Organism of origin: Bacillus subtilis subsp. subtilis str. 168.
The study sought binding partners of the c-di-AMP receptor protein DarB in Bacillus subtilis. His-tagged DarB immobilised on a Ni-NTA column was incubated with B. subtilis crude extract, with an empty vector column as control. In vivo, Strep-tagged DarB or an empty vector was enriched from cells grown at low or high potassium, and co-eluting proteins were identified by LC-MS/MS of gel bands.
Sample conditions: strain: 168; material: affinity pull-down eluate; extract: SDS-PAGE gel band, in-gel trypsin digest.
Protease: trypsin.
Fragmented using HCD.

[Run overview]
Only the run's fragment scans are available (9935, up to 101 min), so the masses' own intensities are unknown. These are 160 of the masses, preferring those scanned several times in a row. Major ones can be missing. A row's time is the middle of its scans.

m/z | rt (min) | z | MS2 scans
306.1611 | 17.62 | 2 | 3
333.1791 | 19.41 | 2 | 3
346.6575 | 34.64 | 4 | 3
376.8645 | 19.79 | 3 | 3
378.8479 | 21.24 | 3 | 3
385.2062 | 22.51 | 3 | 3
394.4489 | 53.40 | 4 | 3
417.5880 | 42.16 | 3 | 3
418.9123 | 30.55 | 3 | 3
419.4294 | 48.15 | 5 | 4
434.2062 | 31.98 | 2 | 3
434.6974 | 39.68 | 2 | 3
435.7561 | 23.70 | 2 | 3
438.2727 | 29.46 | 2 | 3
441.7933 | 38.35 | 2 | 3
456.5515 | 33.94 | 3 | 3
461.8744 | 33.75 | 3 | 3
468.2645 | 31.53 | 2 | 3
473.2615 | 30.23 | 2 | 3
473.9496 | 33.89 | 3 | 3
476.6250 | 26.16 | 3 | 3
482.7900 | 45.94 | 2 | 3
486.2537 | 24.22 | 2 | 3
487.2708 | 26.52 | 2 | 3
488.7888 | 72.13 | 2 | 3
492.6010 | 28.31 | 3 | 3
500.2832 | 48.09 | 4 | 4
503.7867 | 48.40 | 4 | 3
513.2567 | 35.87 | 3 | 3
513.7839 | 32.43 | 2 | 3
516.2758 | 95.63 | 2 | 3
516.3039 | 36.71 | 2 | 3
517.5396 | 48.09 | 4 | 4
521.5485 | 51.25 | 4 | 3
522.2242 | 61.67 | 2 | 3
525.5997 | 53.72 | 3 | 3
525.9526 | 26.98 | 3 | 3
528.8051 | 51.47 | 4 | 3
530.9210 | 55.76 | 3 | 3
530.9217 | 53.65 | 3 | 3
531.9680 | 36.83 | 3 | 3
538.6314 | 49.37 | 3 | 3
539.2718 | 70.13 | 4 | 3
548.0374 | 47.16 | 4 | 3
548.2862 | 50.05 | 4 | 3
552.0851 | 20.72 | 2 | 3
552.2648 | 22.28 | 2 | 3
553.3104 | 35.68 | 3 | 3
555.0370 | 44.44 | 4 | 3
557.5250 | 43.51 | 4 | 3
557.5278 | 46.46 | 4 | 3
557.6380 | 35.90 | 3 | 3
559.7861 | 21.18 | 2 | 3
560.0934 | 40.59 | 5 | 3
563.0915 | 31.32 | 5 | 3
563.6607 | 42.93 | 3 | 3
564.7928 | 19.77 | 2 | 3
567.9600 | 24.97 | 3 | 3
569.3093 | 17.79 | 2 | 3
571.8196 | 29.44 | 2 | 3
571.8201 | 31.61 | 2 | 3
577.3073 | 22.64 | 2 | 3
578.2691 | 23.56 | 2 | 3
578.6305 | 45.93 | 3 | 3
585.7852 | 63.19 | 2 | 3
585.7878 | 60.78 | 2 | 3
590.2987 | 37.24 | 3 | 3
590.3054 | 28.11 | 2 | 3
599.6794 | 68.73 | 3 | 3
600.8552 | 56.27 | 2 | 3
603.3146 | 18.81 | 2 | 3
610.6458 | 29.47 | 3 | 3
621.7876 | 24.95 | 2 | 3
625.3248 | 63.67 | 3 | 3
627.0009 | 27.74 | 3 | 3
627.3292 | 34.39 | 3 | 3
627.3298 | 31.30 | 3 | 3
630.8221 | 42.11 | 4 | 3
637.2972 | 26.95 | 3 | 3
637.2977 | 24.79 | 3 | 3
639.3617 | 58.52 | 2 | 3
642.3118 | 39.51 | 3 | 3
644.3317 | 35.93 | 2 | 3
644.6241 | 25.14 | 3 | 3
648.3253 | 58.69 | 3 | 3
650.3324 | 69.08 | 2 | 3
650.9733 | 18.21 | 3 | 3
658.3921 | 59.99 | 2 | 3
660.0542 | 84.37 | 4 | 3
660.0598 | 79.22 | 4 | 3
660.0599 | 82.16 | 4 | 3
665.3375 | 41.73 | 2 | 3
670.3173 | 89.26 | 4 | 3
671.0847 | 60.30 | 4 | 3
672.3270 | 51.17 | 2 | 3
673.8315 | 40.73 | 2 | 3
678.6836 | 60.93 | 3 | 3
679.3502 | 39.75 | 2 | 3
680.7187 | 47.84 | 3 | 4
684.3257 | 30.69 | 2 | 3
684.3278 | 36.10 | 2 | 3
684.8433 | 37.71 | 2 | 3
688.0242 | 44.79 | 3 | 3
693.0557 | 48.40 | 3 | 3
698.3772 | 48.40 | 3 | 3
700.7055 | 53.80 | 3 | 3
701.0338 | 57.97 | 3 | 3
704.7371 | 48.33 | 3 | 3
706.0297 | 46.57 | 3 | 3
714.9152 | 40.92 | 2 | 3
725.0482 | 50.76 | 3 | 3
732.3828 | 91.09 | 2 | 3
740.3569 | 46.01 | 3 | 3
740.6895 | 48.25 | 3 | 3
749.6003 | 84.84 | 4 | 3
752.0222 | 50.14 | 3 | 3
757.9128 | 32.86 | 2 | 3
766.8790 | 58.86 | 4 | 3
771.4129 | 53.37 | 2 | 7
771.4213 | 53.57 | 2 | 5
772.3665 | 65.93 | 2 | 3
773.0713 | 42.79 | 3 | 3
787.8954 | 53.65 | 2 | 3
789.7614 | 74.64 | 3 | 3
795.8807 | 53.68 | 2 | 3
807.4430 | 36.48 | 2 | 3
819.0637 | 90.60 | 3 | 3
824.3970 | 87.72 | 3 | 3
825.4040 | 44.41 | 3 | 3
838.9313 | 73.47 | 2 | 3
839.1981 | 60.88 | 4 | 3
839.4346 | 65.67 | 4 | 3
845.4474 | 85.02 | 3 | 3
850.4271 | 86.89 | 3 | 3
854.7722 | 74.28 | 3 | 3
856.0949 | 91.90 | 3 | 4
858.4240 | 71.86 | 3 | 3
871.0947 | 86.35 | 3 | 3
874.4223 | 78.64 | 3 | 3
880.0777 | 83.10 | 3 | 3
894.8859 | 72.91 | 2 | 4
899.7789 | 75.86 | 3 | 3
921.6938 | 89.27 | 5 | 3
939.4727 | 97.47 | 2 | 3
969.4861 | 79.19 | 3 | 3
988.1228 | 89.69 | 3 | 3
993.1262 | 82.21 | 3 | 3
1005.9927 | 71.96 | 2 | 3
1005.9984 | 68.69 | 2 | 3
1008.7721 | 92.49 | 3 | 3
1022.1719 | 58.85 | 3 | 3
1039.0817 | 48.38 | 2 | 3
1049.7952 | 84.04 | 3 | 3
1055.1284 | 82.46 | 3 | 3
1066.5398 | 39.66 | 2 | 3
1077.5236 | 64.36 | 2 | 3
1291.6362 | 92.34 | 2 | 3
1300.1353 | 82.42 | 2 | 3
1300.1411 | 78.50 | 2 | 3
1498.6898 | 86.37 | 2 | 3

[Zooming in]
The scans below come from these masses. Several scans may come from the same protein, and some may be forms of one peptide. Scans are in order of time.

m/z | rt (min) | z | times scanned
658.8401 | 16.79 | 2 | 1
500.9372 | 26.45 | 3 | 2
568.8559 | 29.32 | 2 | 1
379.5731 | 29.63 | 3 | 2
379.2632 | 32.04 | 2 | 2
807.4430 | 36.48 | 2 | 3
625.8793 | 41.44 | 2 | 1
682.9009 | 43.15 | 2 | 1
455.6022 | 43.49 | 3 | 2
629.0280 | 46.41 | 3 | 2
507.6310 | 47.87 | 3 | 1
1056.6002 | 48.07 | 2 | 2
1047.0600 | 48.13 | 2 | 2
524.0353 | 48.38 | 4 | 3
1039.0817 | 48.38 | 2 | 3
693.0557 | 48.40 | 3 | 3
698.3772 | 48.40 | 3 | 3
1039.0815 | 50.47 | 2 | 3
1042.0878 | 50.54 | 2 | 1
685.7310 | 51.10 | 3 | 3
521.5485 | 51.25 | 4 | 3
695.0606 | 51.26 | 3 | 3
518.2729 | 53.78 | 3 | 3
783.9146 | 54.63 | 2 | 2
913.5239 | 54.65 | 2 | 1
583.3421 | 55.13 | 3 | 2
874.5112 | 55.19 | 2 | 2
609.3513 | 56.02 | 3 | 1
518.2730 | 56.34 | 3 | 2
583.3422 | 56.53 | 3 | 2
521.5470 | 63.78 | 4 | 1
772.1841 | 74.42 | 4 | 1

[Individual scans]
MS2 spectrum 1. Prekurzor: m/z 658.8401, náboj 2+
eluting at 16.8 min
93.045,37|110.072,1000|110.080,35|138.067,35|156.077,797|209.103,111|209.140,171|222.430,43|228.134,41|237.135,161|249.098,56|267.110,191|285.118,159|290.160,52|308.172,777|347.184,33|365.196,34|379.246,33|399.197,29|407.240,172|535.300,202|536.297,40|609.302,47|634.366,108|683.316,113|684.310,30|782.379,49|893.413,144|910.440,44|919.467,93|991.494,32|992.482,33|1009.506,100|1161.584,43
Potential peptides:
* VAHVQVGNNLEH (prob. 99%)
Source protein: Cyclic di-AMP receptor B (darB, O31698)
Assigned peaks:
110.072 → immonium H
138.067 → y1-H2O
156.077 → y1
209.103 → int(AH)
209.140 → int(HV-CO)
228.134 → int(VQ)
237.135 → int(HV)
267.110 → y2-H2O
285.118 → y2
290.160 → b3-H2O
308.172 → b3
365.196 → int(HVQ)
379.246 → a4
399.197 → int(QVGN)
407.240 → b4
535.300 → b5
609.302 → y11 2+
634.366 → b6
683.316 → y6
782.379 → y7
893.413 → y8-NH3
910.440 → y8
919.467 → b9
991.494 → y9-H2O
992.482 → y9-NH3
1009.506 → y9
1161.584 → b11

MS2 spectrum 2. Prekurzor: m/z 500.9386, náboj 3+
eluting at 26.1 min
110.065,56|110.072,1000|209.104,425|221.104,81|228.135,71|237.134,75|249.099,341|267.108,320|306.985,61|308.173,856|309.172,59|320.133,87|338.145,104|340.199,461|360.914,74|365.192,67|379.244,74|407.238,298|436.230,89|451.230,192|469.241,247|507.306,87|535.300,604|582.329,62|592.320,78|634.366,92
Against scan 1, the neutral mass is about 184.13 Da heavier. Shared peaks include scan 1's b3, b4, b5 and b6. Moved by the same mass: that scan's y1 to 340.199 (y3 here), y2 to 469.241 (y4 here).
Potential peptides:
* VAHVQVGNNLEHAL (prob. 99%)
Source protein: Cyclic di-AMP receptor B (darB, O31698)
Assigned peaks:
110.072 → immonium H
209.104 → int(AH)
228.135 → int(VQ)
237.134 → int(HV)
249.099 → int(EH-H2O)
267.108 → int(EH)
308.173 → b3
309.172 → b6-NH3 2+
320.133 → int(EHA-H2O)
338.145 → int(EHA)
340.199 → y3
365.192 → int(HVQ)
379.244 → a4
407.238 → b4
436.230 → int(AHVQ)
451.230 → y4-H2O
469.241 → y4
507.306 → a5
535.300 → b5
582.329 → y5
634.366 → b6

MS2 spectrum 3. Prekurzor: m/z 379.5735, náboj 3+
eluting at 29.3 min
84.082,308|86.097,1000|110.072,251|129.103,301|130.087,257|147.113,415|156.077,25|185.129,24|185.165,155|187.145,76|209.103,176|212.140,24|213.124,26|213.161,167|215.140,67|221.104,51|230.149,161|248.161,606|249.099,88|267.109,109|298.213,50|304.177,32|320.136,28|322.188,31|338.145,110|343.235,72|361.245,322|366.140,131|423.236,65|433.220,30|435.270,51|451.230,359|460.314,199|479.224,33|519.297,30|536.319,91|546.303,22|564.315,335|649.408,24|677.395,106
Potential peptides:
* LEHALLVLTK (prob. 99%)
Source protein: Cyclic di-AMP receptor B (darB, O31698)
Assigned peaks:
84.082 → immonium K-NH3
86.097 → immonium L/I
110.072 → immonium H
129.103 → y1-H2O
130.087 → y1-NH3
147.113 → y1
185.129 → int(AL)
185.165 → int(LV-CO)
209.103 → int(HA)
213.161 → int(LV)
215.140 → a2
230.149 → y2-H2O
248.161 → y2
249.099 → int(EH-H2O)
267.109 → int(EH)
298.213 → int(ALL)
320.136 → int(EHA-H2O)
322.188 → int(HAL)
338.145 → int(EHA)
343.235 → y3-H2O
361.245 → y3
423.236 → a4
433.220 → b4-H2O
435.270 → int(HALL)
451.230 → b4
460.314 → y4
536.319 → a5
546.303 → b5-H2O
564.315 → b5
649.408 → a6
677.395 → b6

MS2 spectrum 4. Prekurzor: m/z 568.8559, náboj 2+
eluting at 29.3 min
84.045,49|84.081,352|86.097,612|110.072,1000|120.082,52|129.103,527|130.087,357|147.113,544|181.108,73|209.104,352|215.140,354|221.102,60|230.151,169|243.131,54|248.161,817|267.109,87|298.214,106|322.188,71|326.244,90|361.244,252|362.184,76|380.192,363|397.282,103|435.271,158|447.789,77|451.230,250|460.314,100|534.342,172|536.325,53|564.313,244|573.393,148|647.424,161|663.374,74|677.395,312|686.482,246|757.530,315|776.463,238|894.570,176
Same neutral mass as scan 3, at another charge and at about the same time. Shared peaks include that scan's b4, b5, b6, y1, y2, y3 and y4.
Potential peptides:
* LEHALLVLTK (prob. 99%)
Source protein: Cyclic di-AMP receptor B (darB, O31698)
Assigned peaks:
84.045 → immonium E-H2O
84.081 → immonium K-NH3
86.097 → immonium L/I
110.072 → immonium H
129.103 → y1-H2O
130.087 → y1-NH3
147.113 → y1
181.108 → int(HA-CO)
209.104 → int(HA)
215.140 → a2
230.151 → y2-H2O
243.131 → b2
248.161 → y2
267.109 → int(EH)
298.214 → int(ALL)
322.188 → int(HAL)
326.244 → int(LLV)
361.244 → y3
362.184 → b3-H2O
380.192 → b3
397.282 → int(ALLV)
435.271 → int(HALL)
447.789 → y8 2+
451.230 → b4
460.314 → y4
564.313 → b5
573.393 → y5
677.395 → b6
686.482 → y6
757.530 → y7
776.463 → b7
894.570 → y8

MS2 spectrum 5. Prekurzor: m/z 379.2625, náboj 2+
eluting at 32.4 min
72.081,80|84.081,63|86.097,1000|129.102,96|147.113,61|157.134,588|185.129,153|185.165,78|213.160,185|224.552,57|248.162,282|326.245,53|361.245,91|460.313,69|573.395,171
Relative to scan 4, the neutral mass is about 379.19 Da lighter. Shared peaks include that scan's y1, y2, y3, y4 and y5. Shifted by that mass: that scan's b5 to 185.129 (b2 here).
Potential peptides:
* ALLVLTK (prob. 99%)
Source protein: Cyclic di-AMP receptor B (darB, O31698)
Assigned peaks:
72.081 → immonium V
84.081 → immonium K-NH3
86.097 → immonium L/I
129.102 → y1-H2O
147.113 → y1
157.134 → a2
185.129 → b2
185.165 → int(LV-CO)
213.160 → int(LV)
248.162 → y2
326.245 → int(LLV)
361.245 → y3
460.313 → y4
573.395 → y5

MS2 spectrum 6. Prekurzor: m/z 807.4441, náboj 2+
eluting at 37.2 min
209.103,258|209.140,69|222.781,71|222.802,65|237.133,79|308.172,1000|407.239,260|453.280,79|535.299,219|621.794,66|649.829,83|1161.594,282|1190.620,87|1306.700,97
Against scan 2, this peptide measures about 113.08 Da heavier. The peaks in common include that scan's b3, b4 and b5. Moved by the same mass: scan 2's y3 to 453.280 (y4 here).
Potential peptides:
* VAHVQVGNNLEHALL (prob. 90%)
Source protein: Cyclic di-AMP receptor B (darB, O31698)
Assigned peaks:
209.103 → int(AH)
209.140 → int(HV-CO)
237.133 → int(HV)
308.172 → b3
407.239 → b4
453.280 → y4
535.299 → b5
649.829 → b12 2+
1161.594 → b11
1190.620 → y11-NH3
1306.700 → y12

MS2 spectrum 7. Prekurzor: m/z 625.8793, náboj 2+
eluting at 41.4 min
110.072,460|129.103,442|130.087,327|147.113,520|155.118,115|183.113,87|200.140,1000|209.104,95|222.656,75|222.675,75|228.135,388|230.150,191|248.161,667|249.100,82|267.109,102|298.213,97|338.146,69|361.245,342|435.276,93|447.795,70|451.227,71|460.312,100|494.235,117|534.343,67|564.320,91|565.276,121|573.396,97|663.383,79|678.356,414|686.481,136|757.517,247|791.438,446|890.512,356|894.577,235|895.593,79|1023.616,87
Relative to scan 3, the neutral mass is about 114.05 Da heavier. Recurring here: scan 3's y1, y2, y3 and y4. Shifted by that mass: scan 3's b4 to 565.276 (b5 here), b5 to 678.356 (b6 here), b6 to 791.438 (b7 here).
Potential peptides:
* NLEHALLVLTK (prob. 99%)
Source protein: Cyclic di-AMP receptor B (darB, O31698)
Assigned peaks:
110.072 → immonium H
129.103 → y1-H2O
130.087 → y1-NH3
147.113 → y1
200.140 → a2
209.104 → int(HA)
228.135 → b2
230.150 → y2-H2O
248.161 → y2
249.100 → int(EH-H2O)
267.109 → int(EH)
298.213 → int(ALL)
338.146 → int(EHA)
361.245 → y3
447.795 → y8 2+
451.227 → int(LEHA)
460.312 → y4
494.235 → b4
565.276 → b5
573.396 → y5
678.356 → b6
686.481 → y6
757.517 → y7
791.438 → b7
890.512 → b8
894.577 → y8
1023.616 → y9

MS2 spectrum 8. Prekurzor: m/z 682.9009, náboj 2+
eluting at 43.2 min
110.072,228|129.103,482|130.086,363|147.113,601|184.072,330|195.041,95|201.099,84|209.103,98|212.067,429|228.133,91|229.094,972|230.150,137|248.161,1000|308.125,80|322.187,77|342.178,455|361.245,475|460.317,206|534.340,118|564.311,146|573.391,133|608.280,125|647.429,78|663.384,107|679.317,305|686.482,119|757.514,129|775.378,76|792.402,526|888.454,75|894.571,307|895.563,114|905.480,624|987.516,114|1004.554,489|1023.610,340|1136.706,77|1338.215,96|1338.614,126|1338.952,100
Compared with scan 7, this peptide measures about 114.04 Da heavier. The peaks in common include that scan's y1, y2, y3, y4, y6, y7 and y8. Moved by the same mass: that scan's b2 to 342.178 (b3 here), b4 to 608.280 (b5 here), b5 to 679.317 (b6 here), b6 to 792.402 (b7 here), b7 to 905.480 (b8 here).
Potential peptides:
* NNLEHALLVLTK (prob. 99%)
Source protein: Cyclic di-AMP receptor B (darB, O31698)
Assigned peaks:
110.072 → immonium H
129.103 → y1-H2O
130.086 → y1-NH3
147.113 → y1
201.099 → a2
209.103 → int(HA)
212.067 → b2-NH3
228.133 → int(NL)
229.094 → b2
230.150 → y2-H2O
248.161 → y2
322.187 → int(HAL)
342.178 → b3
361.245 → y3
460.317 → y4
608.280 → b5
679.317 → b6
686.482 → y6
757.514 → y7
775.378 → b7-NH3
792.402 → b7
888.454 → b8-NH3
894.571 → y8
905.480 → b8
1004.554 → b9
1136.706 → y10

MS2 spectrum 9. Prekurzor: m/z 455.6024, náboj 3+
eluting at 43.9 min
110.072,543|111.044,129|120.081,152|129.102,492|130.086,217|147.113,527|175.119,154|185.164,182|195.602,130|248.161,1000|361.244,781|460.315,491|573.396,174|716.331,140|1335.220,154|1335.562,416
The same neutral mass as scan 8, at another charge. Shared peaks include that scan's y1, y2, y3 and y4.
Potential peptides:
* NNLEHALLVLTK (prob. 90%)
Source protein: Cyclic di-AMP receptor B (darB, O31698)
Assigned peaks:
110.072 → immonium H
129.102 → y1-H2O
130.086 → y1-NH3
147.113 → y1
248.161 → y2
361.244 → y3
460.315 → y4
573.396 → y5

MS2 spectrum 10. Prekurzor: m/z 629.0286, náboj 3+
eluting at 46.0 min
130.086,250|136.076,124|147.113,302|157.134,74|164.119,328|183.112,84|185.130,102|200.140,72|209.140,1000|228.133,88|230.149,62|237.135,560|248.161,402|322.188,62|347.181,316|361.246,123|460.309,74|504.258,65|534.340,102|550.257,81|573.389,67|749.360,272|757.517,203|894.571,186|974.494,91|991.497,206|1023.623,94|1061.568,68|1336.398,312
Against scan 8, the neutral mass is about 520.28 Da heavier. Recurring here: scan 8's y1, y2, y3, y4, y7 and y8. Moved by the same mass: scan 8's b2 to 749.360 (b7 here).
Potential peptides:
* HVQVGNNLEHALLVLTK (prob. 99%)
Source protein: Cyclic di-AMP receptor B (darB, O31698)
Assigned peaks:
130.086 → y1-NH3
147.113 → y1
157.134 → int(AL-CO)
185.130 → int(AL)
200.140 → int(VQ-CO)
209.140 → a2
228.133 → int(VQ)
230.149 → y2-H2O
237.135 → b2
248.161 → y2
322.188 → int(HAL)
347.181 → b3-H2O
361.246 → y3
460.309 → y4
504.258 → b5-NH3
573.389 → y5
749.360 → b7
757.517 → y7
894.571 → y8
991.497 → b9
1023.623 → y9

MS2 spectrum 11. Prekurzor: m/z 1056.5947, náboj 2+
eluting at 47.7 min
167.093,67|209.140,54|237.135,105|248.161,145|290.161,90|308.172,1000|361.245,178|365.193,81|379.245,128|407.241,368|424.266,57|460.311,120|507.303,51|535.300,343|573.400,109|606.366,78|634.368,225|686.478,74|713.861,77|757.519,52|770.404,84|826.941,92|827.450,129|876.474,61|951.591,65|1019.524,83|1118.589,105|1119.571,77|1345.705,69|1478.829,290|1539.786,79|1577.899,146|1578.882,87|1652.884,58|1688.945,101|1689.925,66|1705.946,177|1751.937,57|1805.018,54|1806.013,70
Relative to scan 10, this peptide measures about 227.11 Da heavier. Recurring here: that scan's y2, y3, y4, y5 and y7.
Potential peptides:
* VAHVQVGNNLEH(cam)ALLVLTK (prob. 90%)
Source protein: Cyclic di-AMP receptor B (darB, O31698)
Assigned peaks:
209.140 → int(HV-CO)
237.135 → int(HV)
248.161 → y2
290.161 → b3-H2O
308.172 → b3
361.245 → y3
365.193 → int(HVQ)
379.245 → a4
407.241 → b4
460.311 → y4
507.303 → a5
535.300 → b5
573.400 → y5
634.368 → b6
686.478 → y6
713.861 → b13 2+
757.519 → y7
770.404 → b14 2+
826.941 → b15 2+
827.450 → b15 2+ iso1
876.474 → b16 2+
951.591 → y8
1478.829 → y13
1539.786 → b14
1577.899 → y14
1652.884 → b15
1688.945 → y15-NH3
1705.946 → y15
1751.937 → b16
1805.018 → y16
1806.013 → y16 iso1

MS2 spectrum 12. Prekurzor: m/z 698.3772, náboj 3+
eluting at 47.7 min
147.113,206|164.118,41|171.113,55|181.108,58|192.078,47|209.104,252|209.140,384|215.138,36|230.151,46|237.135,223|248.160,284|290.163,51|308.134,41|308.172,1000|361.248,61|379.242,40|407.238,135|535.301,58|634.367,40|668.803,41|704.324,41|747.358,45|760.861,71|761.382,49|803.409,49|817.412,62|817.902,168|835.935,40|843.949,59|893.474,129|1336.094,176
Relative to scan 11, the neutral mass is about 19.07 Da lighter. Shared peaks include that scan's b3, b4, b5, b6, y2 and y3. Moved by the same mass, divided by the ion's charge: scan 11's b13 2+ to 704.324, b14 2+ to 760.861, b15 2+ to 817.412.
Potential peptides:
* VAHVQVGNNLEHALLVLTK plus a calcium ion in place of two protons (+37.947 Da), site not determined (prob. 90%)
Source protein: Cyclic di-AMP receptor B (darB, O31698)
Assigned peaks:
147.113 → y1
171.113 → b2
181.108 → int(AH-CO)
209.104 → int(AH)
209.140 → int(HV-CO)
215.138 → int(LT)
230.151 → y2-H2O
237.135 → int(HV)
248.160 → y2
290.163 → b3-H2O
308.172 → b3
361.248 → y3
379.242 → a4
407.238 → b4
535.301 → b5
634.367 → b6
668.803 → b12 2+
704.324 → b13 2+
760.861 → b14 2+
817.412 → b15 2+
843.949 → y15 2+
893.474 → y16 2+

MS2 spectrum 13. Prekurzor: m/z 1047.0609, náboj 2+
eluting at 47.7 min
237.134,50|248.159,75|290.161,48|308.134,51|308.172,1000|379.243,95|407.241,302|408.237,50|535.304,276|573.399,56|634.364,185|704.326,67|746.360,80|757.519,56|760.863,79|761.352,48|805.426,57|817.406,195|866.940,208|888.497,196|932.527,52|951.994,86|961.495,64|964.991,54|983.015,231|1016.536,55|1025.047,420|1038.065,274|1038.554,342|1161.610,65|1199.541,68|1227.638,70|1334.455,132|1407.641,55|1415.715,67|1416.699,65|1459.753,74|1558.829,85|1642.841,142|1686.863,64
Same neutral mass as scan 12, at another charge and at about the same time. Recurring here: that scan's b3, b4, b5, b6, b13 2+, b14 2+, b15 2+ and y2.
Potential peptides:
* VAHVQVGNNLEHALLVLTK plus a calcium ion in place of two protons (+37.947 Da), site not determined (prob. 90%)
Source protein: Cyclic di-AMP receptor B (darB, O31698)
Assigned peaks:
237.134 → int(HV)
248.159 → y2
290.161 → b3-H2O
308.172 → b3
379.243 → a4
407.241 → b4
535.304 → b5
573.399 → y5
634.364 → b6
704.326 → b13 2+
757.519 → y7
760.863 → b14 2+
805.426 → b8
817.406 → b15 2+
866.940 → b16 2+
964.991 → b18-H2O 2+
1038.065 → precursor-H2O 2+
1038.554 → precursor-NH3 2+
1199.541 → b11
1407.641 → b13
1459.753 → y13
1558.829 → y14
1686.863 → y15

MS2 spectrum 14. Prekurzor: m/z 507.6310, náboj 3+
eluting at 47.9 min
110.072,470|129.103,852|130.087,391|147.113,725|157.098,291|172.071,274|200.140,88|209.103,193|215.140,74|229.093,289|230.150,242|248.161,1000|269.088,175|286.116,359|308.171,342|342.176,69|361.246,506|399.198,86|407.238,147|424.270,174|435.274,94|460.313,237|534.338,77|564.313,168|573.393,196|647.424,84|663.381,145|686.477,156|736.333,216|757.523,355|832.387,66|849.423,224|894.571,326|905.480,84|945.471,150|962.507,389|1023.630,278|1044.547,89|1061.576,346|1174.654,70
Relative to scan 8, the neutral mass is about 156.08 Da heavier. Shared peaks include that scan's y1, y2, y3, y4, y6, y7 and y8. Moved by the same mass: scan 8's b8 to 1061.576 (b10 here).
Potential peptides:
* VGNNLEHALLVLTK (prob. 99%)
Source protein: Cyclic di-AMP receptor B (darB, O31698)
Assigned peaks:
110.072 → immonium H
129.103 → a2
130.087 → y1-NH3
147.113 → y1
157.098 → b2
172.071 → int(GN)
209.103 → int(HA)
215.140 → int(LT)
229.093 → int(NN)
230.150 → y2-H2O
248.161 → y2
286.116 → int(GNN)
342.176 → int(NNL)
361.246 → y3
399.198 → int(GNNL)
435.274 → int(HALL)
460.313 → y4
573.393 → y5
686.477 → y6
757.523 → y7
894.571 → y8
1023.630 → y9
1044.547 → b10-NH3
1061.576 → b10

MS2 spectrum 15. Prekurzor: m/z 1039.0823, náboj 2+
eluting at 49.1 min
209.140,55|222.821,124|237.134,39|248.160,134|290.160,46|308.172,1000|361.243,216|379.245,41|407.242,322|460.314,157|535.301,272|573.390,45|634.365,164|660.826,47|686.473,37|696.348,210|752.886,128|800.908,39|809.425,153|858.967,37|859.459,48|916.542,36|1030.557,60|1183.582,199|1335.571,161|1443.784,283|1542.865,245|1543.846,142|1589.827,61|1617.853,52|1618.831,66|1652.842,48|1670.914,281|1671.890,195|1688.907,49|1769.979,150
Against scan 11, this peptide measures about 35.02 Da lighter. The peaks in common include scan 11's b4, b5, b6, y2, y3, y4, y5 and y6. Moved by the same mass, divided by the ion's charge: that scan's b13 2+ to 696.348, b14 2+ to 752.886, b15 to 1617.853, b15 2+ to 809.425, b16 2+ to 858.967.
Potential peptides:
* VAHVQVGNNLEHALLVLTK and a sodium ion in place of a proton (+21.982 Da), position not fixed by the fragments (prob. 90%)
Source protein: Cyclic di-AMP receptor B (darB, O31698)
Assigned peaks:
209.140 → int(HV-CO)
237.134 → int(HV)
248.160 → y2
290.160 → b3-H2O
308.172 → b3
361.243 → y3
379.245 → a4
407.242 → b4
460.314 → y4
535.301 → b5
573.390 → y5
634.365 → b6
660.826 → b12 2+
686.473 → y6
696.348 → b13 2+
752.886 → b14 2+
800.908 → b15-NH3 2+
809.425 → b15 2+
858.967 → b16 2+
1030.557 → precursor-NH3 2+
1183.582 → b11
1443.784 → y13
1542.865 → y14
1617.853 → b15
1670.914 → y15
1769.979 → y16

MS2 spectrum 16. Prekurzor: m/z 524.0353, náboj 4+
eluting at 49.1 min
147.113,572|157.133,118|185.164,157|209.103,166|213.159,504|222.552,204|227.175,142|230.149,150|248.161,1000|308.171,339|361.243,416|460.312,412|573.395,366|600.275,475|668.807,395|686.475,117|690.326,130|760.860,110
The same neutral mass as scan 12, in a different charge state. Shared peaks include scan 12's b3, b12 2+, b14 2+, y1, y2 and y3.
Potential peptides:
* VAHVQVGNNLEHALLVLTK, carrying a calcium ion in place of two protons (+37.947 Da) at an undetermined site (prob. 90%)
Source protein: Cyclic di-AMP receptor B (darB, O31698)
Assigned peaks:
147.113 → y1
185.164 → int(LV-CO)
209.103 → int(AH)
213.159 → int(LV)
227.175 → int(LL)
230.149 → y2-H2O
248.161 → y2
308.171 → b3
361.243 → y3
460.312 → y4
573.395 → y5
600.275 → b11 2+
668.807 → b12 2+
686.475 → y6
760.860 → b14 2+

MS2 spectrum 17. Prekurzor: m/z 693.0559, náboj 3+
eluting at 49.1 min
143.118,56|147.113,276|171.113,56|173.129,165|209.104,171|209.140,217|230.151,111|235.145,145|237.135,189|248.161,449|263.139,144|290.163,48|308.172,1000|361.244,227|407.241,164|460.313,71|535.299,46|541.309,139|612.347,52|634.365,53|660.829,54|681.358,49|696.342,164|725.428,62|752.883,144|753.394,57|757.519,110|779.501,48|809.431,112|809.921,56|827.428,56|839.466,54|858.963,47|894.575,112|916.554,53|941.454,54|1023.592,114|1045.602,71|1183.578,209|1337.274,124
The same neutral mass as scan 15, at another charge and at about the same time. Recurring here: that scan's b12 2+, b13 2+, b14 2+, b15 2+, b16 2+, y2, y3 and y4.
Potential peptides:
* VAHVQVGNNLEHALLVLTK, carrying a sodium ion in place of a proton (+21.982 Da) at an undetermined site (prob. 90%)
Source protein: Cyclic di-AMP receptor B (darB, O31698)
Assigned peaks:
143.118 → a2
147.113 → y1
171.113 → b2
209.104 → int(AH)
209.140 → int(HV-CO)
230.151 → y2-H2O
237.135 → int(HV)
248.161 → y2
290.163 → b3-H2O
308.172 → b3
361.244 → y3
407.241 → b4
460.313 → y4
535.299 → b5
634.365 → b6
660.829 → b12 2+
696.342 → b13 2+
752.883 → b14 2+
757.519 → y7
809.431 → b15 2+
858.963 → b16 2+
894.575 → y8
1045.602 → y9
1183.578 → b11

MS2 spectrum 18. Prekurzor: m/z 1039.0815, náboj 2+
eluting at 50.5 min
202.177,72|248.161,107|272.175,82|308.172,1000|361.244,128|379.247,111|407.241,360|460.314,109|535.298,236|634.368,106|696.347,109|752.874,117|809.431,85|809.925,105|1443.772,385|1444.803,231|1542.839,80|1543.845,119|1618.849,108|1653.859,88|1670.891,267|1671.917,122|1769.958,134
Same precursor as scan 15. The peaks in common include scan 15's b15 2+, y2, y3, y4, y13, y14, y15 and y16.
Potential peptides:
* VAHVQVGNNLEHALLVLTK with a sodium ion in place of a proton (+21.982 Da) (unlocalised) (prob. 90%)
Source protein: Cyclic di-AMP receptor B (darB, O31698)
Assigned peaks:
248.161 → y2
308.172 → b3
361.244 → y3
379.247 → a4
407.241 → b4
460.314 → y4
535.298 → b5
634.368 → b6
696.347 → b13 2+
752.874 → b14 2+
809.431 → b15 2+
809.925 → b15 2+ iso1
1443.772 → y13
1542.839 → y14
1543.845 → y14 iso1
1670.891 → y15
1769.958 → y16

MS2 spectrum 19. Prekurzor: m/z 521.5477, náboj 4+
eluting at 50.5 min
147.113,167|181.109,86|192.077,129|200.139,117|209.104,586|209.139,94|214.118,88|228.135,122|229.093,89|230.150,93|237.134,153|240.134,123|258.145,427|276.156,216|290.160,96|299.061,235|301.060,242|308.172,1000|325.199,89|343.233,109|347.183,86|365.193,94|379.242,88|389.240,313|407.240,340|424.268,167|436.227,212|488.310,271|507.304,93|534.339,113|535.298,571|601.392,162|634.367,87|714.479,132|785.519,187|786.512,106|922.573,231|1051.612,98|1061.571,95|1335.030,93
Relative to scan 11, this peptide measures about 29.01 Da lighter. Shared peaks include scan 11's b3, b4, b5 and b6. Shifted by that mass: that scan's y8 to 922.573.
Potential peptides:
* VAHVQVGNNLEHALLVLT(fo)K (prob. 90%)
Source protein: Cyclic di-AMP receptor B (darB, O31698)
Assigned peaks:
147.113 → y1
181.109 → int(AH-CO)
200.139 → int(VQ-CO)
209.104 → int(AH)
209.139 → int(HV-CO)
228.135 → int(VQ)
229.093 → int(NN)
237.134 → int(HV)
258.145 → y2-H2O
276.156 → y2
290.160 → b3-H2O
308.172 → b3
365.193 → int(HVQ)
379.242 → a4
389.240 → y3
407.240 → b4
488.310 → y4
507.304 → a5
535.298 → b5
601.392 → y5
634.367 → b6
714.479 → y6
785.519 → y7
922.573 → y8
1051.612 → y9

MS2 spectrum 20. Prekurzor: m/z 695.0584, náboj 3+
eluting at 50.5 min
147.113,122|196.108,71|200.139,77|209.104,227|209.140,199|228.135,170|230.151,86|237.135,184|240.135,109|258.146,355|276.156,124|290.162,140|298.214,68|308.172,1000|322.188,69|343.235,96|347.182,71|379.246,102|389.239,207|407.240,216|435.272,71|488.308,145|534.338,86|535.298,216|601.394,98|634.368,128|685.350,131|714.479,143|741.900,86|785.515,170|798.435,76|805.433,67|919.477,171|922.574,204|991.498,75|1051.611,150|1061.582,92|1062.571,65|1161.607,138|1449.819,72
Same neutral mass as scan 19, in a different charge state and at about the same time. Recurring here: scan 19's y2, y3, y4, y5, y6, y7, y8 and y9.
Potential peptides:
* VAHVQVGNNLEHALLVLT(fo)K (prob. 90%)
Source protein: Cyclic di-AMP receptor B (darB, O31698)
Assigned peaks:
147.113 → y1
200.139 → int(VQ-CO)
209.104 → int(AH)
209.140 → int(HV-CO)
228.135 → int(VQ)
237.135 → int(HV)
258.146 → y2-H2O
276.156 → y2
290.162 → b3-H2O
298.214 → int(ALL)
308.172 → b3
322.188 → int(HAL)
379.246 → a4
389.239 → y3
407.240 → b4
435.272 → int(HALL)
488.308 → y4
535.298 → b5
601.394 → y5
634.368 → b6
685.350 → b13 2+
714.479 → y6
741.900 → b14 2+
785.515 → y7
798.435 → b15 2+
805.433 → b8
919.477 → b9
922.574 → y8
1051.611 → y9
1161.607 → b11
1449.819 → y13

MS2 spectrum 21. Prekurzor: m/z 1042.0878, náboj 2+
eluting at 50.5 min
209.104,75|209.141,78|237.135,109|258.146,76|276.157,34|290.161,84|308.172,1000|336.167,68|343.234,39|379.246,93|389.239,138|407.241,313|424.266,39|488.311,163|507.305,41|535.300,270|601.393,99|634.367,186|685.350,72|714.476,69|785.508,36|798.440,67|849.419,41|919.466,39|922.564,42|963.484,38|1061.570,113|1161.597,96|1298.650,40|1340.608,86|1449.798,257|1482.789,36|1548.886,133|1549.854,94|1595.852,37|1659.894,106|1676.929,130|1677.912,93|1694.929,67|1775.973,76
The same neutral mass as scan 19, in a different charge state and at about the same time. Recurring here: scan 19's b6, y2, y3, y4, y5, y6, y7 and y8.
Potential peptides:
* VAHVQVGNNLEHALLVLT(fo)K (prob. 90%)
Source protein: Cyclic di-AMP receptor B (darB, O31698)
Assigned peaks:
209.104 → int(AH)
209.141 → int(HV-CO)
237.135 → int(HV)
258.146 → y2-H2O
276.157 → y2
290.161 → b3-H2O
308.172 → b3
379.246 → a4
389.239 → y3
407.241 → b4
488.311 → y4
507.305 → a5
535.300 → b5
601.393 → y5
634.367 → b6
685.350 → b13 2+
714.476 → y6
785.508 → y7
798.440 → b15 2+
919.466 → b9
922.564 → y8
1161.597 → b11
1298.650 → b12
1449.798 → y13
1482.789 → b14
1548.886 → y14
1595.852 → b15
1659.894 → y15-NH3
1676.929 → y15
1677.912 → b16-NH3
1694.929 → b16
1775.973 → y16

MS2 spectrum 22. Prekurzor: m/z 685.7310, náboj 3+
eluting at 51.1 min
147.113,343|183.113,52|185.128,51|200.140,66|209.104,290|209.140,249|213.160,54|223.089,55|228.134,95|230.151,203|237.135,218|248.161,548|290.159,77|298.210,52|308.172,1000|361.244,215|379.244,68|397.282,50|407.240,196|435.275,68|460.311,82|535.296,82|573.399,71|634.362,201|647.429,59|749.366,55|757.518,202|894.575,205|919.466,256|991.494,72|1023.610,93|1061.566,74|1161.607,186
Against scan 11, this peptide measures about 57.00 Da lighter. The peaks in common include scan 11's b4, b5, b6, y2, y3, y4, y5 and y7. Shifted by that mass: scan 11's y8 to 894.575.
Potential peptides:
* VAHVQVGNNLEHALLVLTK (prob. 99%)
Source protein: Cyclic di-AMP receptor B (darB, O31698)
Assigned peaks:
147.113 → y1
185.128 → int(AL)
200.140 → int(VQ-CO)
209.104 → int(AH)
209.140 → int(HV-CO)
213.160 → int(LV)
228.134 → int(VQ)
230.151 → y2-H2O
237.135 → int(HV)
248.161 → y2
290.159 → b3-H2O
298.210 → int(ALL)
308.172 → b3
361.244 → y3
379.244 → a4
397.282 → int(ALLV)
407.240 → b4
435.275 → int(HALL)
460.311 → y4
535.296 → b5
573.399 → y5
634.362 → b6
757.518 → y7
894.575 → y8
919.466 → b9
1023.610 → y9
1161.607 → b11

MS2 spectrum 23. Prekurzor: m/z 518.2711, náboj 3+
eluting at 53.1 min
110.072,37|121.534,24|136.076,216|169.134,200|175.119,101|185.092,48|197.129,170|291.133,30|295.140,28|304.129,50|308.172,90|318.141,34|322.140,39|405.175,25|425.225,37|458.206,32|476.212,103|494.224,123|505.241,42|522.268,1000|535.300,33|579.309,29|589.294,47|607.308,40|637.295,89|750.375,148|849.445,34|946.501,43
Potential peptides:
* TGYTAIPVLDPSYR (prob. 99%)
Source protein: Cyclic di-AMP receptor B (darB, O31698)
Assigned peaks:
136.076 → immonium Y
169.134 → int(PV-CO)
175.119 → y1
185.092 → int(PS)
197.129 → int(PV)
304.129 → b3-H2O
322.140 → b3
405.175 → b4-H2O
425.225 → y7 2+
476.212 → b5-H2O
494.224 → b5
505.241 → y4-NH3
522.268 → y4
579.309 → a6
589.294 → b6-H2O
607.308 → b6
637.295 → y5
750.375 → y6
849.445 → y7
946.501 → y8

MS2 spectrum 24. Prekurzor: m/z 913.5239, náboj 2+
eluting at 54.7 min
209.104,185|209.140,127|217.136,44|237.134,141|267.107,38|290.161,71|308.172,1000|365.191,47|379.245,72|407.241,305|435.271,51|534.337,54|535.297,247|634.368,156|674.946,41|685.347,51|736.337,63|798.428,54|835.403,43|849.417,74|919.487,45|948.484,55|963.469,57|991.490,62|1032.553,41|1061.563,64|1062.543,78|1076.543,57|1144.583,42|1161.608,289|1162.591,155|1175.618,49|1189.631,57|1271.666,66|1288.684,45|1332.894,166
Compared with scan 6, the neutral mass is about 212.16 Da heavier. Shared peaks include scan 6's b3, b4, b5 and b11.
Potential peptides:
* VAHVQVGNNLEHALLVL (prob. 99%)
Source protein: Cyclic di-AMP receptor B (darB, O31698)
Assigned peaks:
209.104 → int(AH)
209.140 → int(HV-CO)
237.134 → int(HV)
267.107 → int(EH)
290.161 → b3-H2O
308.172 → b3
365.191 → int(HVQ)
379.245 → a4
407.241 → b4
435.271 → int(HALL)
535.297 → b5
634.368 → b6
685.347 → b13 2+
798.428 → b15 2+
919.487 → b9
1032.553 → b10
1144.583 → b11-NH3
1161.608 → b11

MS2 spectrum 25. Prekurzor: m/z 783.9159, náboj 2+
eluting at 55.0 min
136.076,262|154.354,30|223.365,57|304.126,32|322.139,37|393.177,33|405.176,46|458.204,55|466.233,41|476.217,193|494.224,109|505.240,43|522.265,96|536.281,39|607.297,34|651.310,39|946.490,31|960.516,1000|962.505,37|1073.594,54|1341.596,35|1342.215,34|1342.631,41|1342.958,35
Potential peptides: unassigned

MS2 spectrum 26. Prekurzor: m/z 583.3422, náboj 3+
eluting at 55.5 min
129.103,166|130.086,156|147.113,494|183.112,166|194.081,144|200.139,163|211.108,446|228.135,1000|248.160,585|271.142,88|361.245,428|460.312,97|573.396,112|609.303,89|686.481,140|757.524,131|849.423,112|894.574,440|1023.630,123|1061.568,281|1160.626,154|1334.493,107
Relative to scan 10, this peptide measures about 137.06 Da lighter. Recurring here: scan 10's y1, y2, y3, y4, y5, y7, y8 and y9.
Potential peptides:
* VQVGNNLEHALLVLTK (prob. 99%)
Source protein: Cyclic di-AMP receptor B (darB, O31698)
Assigned peaks:
129.103 → y1-H2O
130.086 → y1-NH3
147.113 → y1
200.139 → a2
211.108 → b2-NH3
228.135 → b2
248.160 → y2
271.142 → int(VGN)
361.245 → y3
460.312 → y4
573.396 → y5
686.481 → y6
757.524 → y7
894.574 → y8
1023.630 → y9

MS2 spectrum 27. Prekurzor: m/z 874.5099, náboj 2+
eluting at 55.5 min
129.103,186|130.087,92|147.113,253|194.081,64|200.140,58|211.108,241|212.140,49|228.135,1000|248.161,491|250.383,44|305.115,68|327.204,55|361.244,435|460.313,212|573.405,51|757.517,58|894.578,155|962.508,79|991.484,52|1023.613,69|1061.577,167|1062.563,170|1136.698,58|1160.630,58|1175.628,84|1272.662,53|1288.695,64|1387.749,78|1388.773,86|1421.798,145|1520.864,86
The same neutral mass as scan 26, in a different charge state and at about the same time. The peaks in common include that scan's y1, y2, y3, y4, y5, y7, y8 and y9.
Potential peptides:
* VQVGNNLEHALLVLTK (prob. 99%)
Source protein: Cyclic di-AMP receptor B (darB, O31698)
Assigned peaks:
129.103 → y1-H2O
130.087 → y1-NH3
147.113 → y1
200.140 → a2
211.108 → b2-NH3
228.135 → b2
248.161 → y2
327.204 → b3
361.244 → y3
460.313 → y4
573.405 → y5
757.517 → y7
894.578 → y8
991.484 → b9
1023.613 → y9
1136.698 → y10
1175.628 → b11
1288.695 → b12
1387.749 → b13
1421.798 → y13
1520.864 → y14

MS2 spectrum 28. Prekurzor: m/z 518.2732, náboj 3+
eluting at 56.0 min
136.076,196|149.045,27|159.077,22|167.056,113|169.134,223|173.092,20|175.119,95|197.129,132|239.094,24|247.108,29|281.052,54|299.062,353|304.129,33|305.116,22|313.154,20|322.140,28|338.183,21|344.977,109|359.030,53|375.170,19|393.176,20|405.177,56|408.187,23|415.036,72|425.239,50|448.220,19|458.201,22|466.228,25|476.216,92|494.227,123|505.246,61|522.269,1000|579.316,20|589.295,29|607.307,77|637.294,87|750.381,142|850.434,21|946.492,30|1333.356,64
Same precursor as scan 23, but 3 min later. Recurring here: that scan's b3, b5, b6, y1, y4, y5, y6 and y8.
Potential peptides:
* TGYTAIPVLDPSYR (prob. 99%)
Source protein: Cyclic di-AMP receptor B (darB, O31698)
Assigned peaks:
136.076 → immonium Y
159.077 → b2
169.134 → int(PV-CO)
173.092 → int(TA)
175.119 → y1
197.129 → int(PV)
304.129 → b3-H2O
322.140 → b3
338.183 → y2
393.176 → int(GYTA)
405.177 → b4-H2O
408.187 → y3-NH3
425.239 → int(PVLD)
466.228 → a5
476.216 → b5-H2O
494.227 → b5
505.246 → y4-NH3
522.269 → y4
579.316 → a6
589.295 → b6-H2O
607.307 → b6
637.294 → y5
750.381 → y6
946.492 → y8

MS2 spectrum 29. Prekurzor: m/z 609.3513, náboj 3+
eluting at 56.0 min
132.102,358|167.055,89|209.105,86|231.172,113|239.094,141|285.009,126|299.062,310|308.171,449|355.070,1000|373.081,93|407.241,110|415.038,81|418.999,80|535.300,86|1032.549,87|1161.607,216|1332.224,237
The same neutral mass as scan 24, in a different charge state. Recurring here: scan 24's b3, b4, b5, b10 and b11.
Potential peptides:
* VAHVQVGNNLEHALLVL (prob. 90%)
Source protein: Cyclic di-AMP receptor B (darB, O31698)
Assigned peaks:
132.102 → y1
231.172 → y2
308.171 → b3
407.241 → b4
535.300 → b5
1032.549 → b10
1161.607 → b11

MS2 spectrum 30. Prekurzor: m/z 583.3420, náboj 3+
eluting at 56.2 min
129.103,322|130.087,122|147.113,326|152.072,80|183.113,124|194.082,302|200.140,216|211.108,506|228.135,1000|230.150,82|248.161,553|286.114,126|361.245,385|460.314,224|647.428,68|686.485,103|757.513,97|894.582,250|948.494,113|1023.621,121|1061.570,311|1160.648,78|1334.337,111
The same precursor as scan 26. Shared peaks include scan 26's y1, y2, y3, y4, y6, y7, y8 and y9.
Potential peptides:
* VQVGNNLEHALLVLTK (prob. 99%)
Source protein: Cyclic di-AMP receptor B (darB, O31698)
Assigned peaks:
129.103 → y1-H2O
130.087 → y1-NH3
147.113 → y1
200.140 → a2
211.108 → b2-NH3
228.135 → b2
230.150 → y2-H2O
248.161 → y2
286.114 → int(GNN)
361.245 → y3
460.314 → y4
686.485 → y6
757.513 → y7
894.582 → y8
1023.621 → y9

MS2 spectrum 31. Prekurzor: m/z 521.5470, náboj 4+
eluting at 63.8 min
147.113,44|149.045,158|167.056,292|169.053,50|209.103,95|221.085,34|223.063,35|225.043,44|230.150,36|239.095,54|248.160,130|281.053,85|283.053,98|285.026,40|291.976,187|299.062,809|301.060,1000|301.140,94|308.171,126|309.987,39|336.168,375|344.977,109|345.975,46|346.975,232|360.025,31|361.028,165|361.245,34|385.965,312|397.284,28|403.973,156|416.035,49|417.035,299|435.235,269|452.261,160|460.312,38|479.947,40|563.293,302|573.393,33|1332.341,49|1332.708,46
Potential peptides:
* (fo)-VAHVQVGNNLEHALLVLTK (prob. 40%)
* none of these (prob. 60%)
Source protein: Cyclic di-AMP receptor B (darB, O31698), if the peptide is right
Assigned peaks:
147.113 → y1
230.150 → y2-H2O
248.160 → y2
308.171 → a3
336.168 → b3
361.245 → y3
397.284 → int(ALLV)
435.235 → b4
460.312 → y4
563.293 → b5
573.393 → y5

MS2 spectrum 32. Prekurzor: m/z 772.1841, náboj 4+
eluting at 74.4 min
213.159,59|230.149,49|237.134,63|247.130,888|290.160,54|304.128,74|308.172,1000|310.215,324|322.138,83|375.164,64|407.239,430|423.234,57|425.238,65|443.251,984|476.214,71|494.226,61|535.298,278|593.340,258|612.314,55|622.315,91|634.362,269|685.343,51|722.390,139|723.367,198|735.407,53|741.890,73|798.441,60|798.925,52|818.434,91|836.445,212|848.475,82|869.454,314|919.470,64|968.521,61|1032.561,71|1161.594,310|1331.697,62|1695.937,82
Against scan 11, the neutral mass is about 973.53 Da heavier. Shared peaks include scan 11's b3, b4, b5 and b6.
Potential peptides:
* VAHVQVGNNLEHALLVLTKTGYTAIPVLD (prob. 90%)
Source protein: Cyclic di-AMP receptor B (darB, O31698)
Assigned peaks:
213.159 → int(LV)
230.149 → int(TK)
237.134 → int(HV)
247.130 → y2
290.160 → b3-H2O
304.128 → int(TGY-H2O)
308.172 → b3
310.215 → int(IPV)
322.138 → int(TGY)
407.239 → b4
425.238 → y4-H2O
443.251 → y4
535.298 → b5
634.362 → b6
685.343 → b13 2+
741.890 → b14 2+
798.441 → b15 2+
919.470 → b9
1032.561 → b10
1161.594 → b11

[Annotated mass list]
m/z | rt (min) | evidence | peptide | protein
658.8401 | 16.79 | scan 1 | VAHVQVGNNLEH | darB
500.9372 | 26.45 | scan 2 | VAHVQVGNNLEHAL | darB
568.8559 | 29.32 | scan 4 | LEHALLVLTK | darB
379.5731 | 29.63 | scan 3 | LEHALLVLTK | darB
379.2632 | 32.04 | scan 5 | ALLVLTK | darB
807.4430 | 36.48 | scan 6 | VAHVQVGNNLEHALL | darB
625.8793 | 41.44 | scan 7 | NLEHALLVLTK | darB
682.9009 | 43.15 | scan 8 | NNLEHALLVLTK | darB
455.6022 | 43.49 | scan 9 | NNLEHALLVLTK | darB
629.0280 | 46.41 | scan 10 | HVQVGNNLEHALLVLTK | darB
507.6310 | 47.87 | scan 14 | VGNNLEHALLVLTK | darB
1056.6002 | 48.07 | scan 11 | VAHVQVGNNLEH(cam)ALLVLTK | darB
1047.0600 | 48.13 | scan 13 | VAHVQVGNNLEHALLVLTK, carrying a calcium ion in place of two protons (+37.947 Da) at an undetermined site | darB
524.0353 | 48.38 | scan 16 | VAHVQVGNNLEHALLVLTK, carrying a calcium ion in place of two protons (+37.947 Da) at an undetermined site | darB
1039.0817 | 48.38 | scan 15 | VAHVQVGNNLEHALLVLTK with a sodium ion in place of a proton (+21.982 Da); the site is not settled | darB
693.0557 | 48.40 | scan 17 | VAHVQVGNNLEHALLVLTK with a sodium ion in place of a proton (+21.982 Da) (unlocalised) | darB
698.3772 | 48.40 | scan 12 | VAHVQVGNNLEHALLVLTK, carrying a calcium ion in place of two protons (+37.947 Da) at an undetermined site | darB
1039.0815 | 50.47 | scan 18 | VAHVQVGNNLEHALLVLTK + a sodium ion in place of a proton (+21.982 Da) (site open) | darB
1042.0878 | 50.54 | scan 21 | VAHVQVGNNLEHALLVLT(fo)K | darB
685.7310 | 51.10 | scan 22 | VAHVQVGNNLEHALLVLTK | darB
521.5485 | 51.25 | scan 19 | VAHVQVGNNLEHALLVLT(fo)K | darB
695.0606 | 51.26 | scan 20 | VAHVQVGNNLEHALLVLT(fo)K | darB
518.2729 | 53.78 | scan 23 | TGYTAIPVLDPSYR | darB
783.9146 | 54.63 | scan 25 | unknown | -
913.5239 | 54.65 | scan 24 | VAHVQVGNNLEHALLVL | darB
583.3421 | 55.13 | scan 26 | VQVGNNLEHALLVLTK | darB
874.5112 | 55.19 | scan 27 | VQVGNNLEHALLVLTK | darB
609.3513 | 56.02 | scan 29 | VAHVQVGNNLEHALLVL | darB
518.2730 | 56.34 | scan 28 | TGYTAIPVLDPSYR | darB
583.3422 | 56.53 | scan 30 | VQVGNNLEHALLVLTK | darB
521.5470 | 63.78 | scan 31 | (fo)-VAHVQVGNNLEHALLVLTK (only a guess) | darB, if the peptide is right
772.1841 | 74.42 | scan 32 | VAHVQVGNNLEHALLVLTKTGYTAIPVLD | darB

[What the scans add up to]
- Scans 1, 2, 3, 4, 5, 6, 7, 8, 9, 10, 11, 12, 13, 14, 15, 16, 17, 18, 19, 20, 21, 22, 23, 24, 26, 27, 28, 29, 30 and 32: 14 peptides of Cyclic di-AMP receptor B (darB, O31698). These scans cover residues 24-56 of its 147 residues. Scan 31 may belong here too.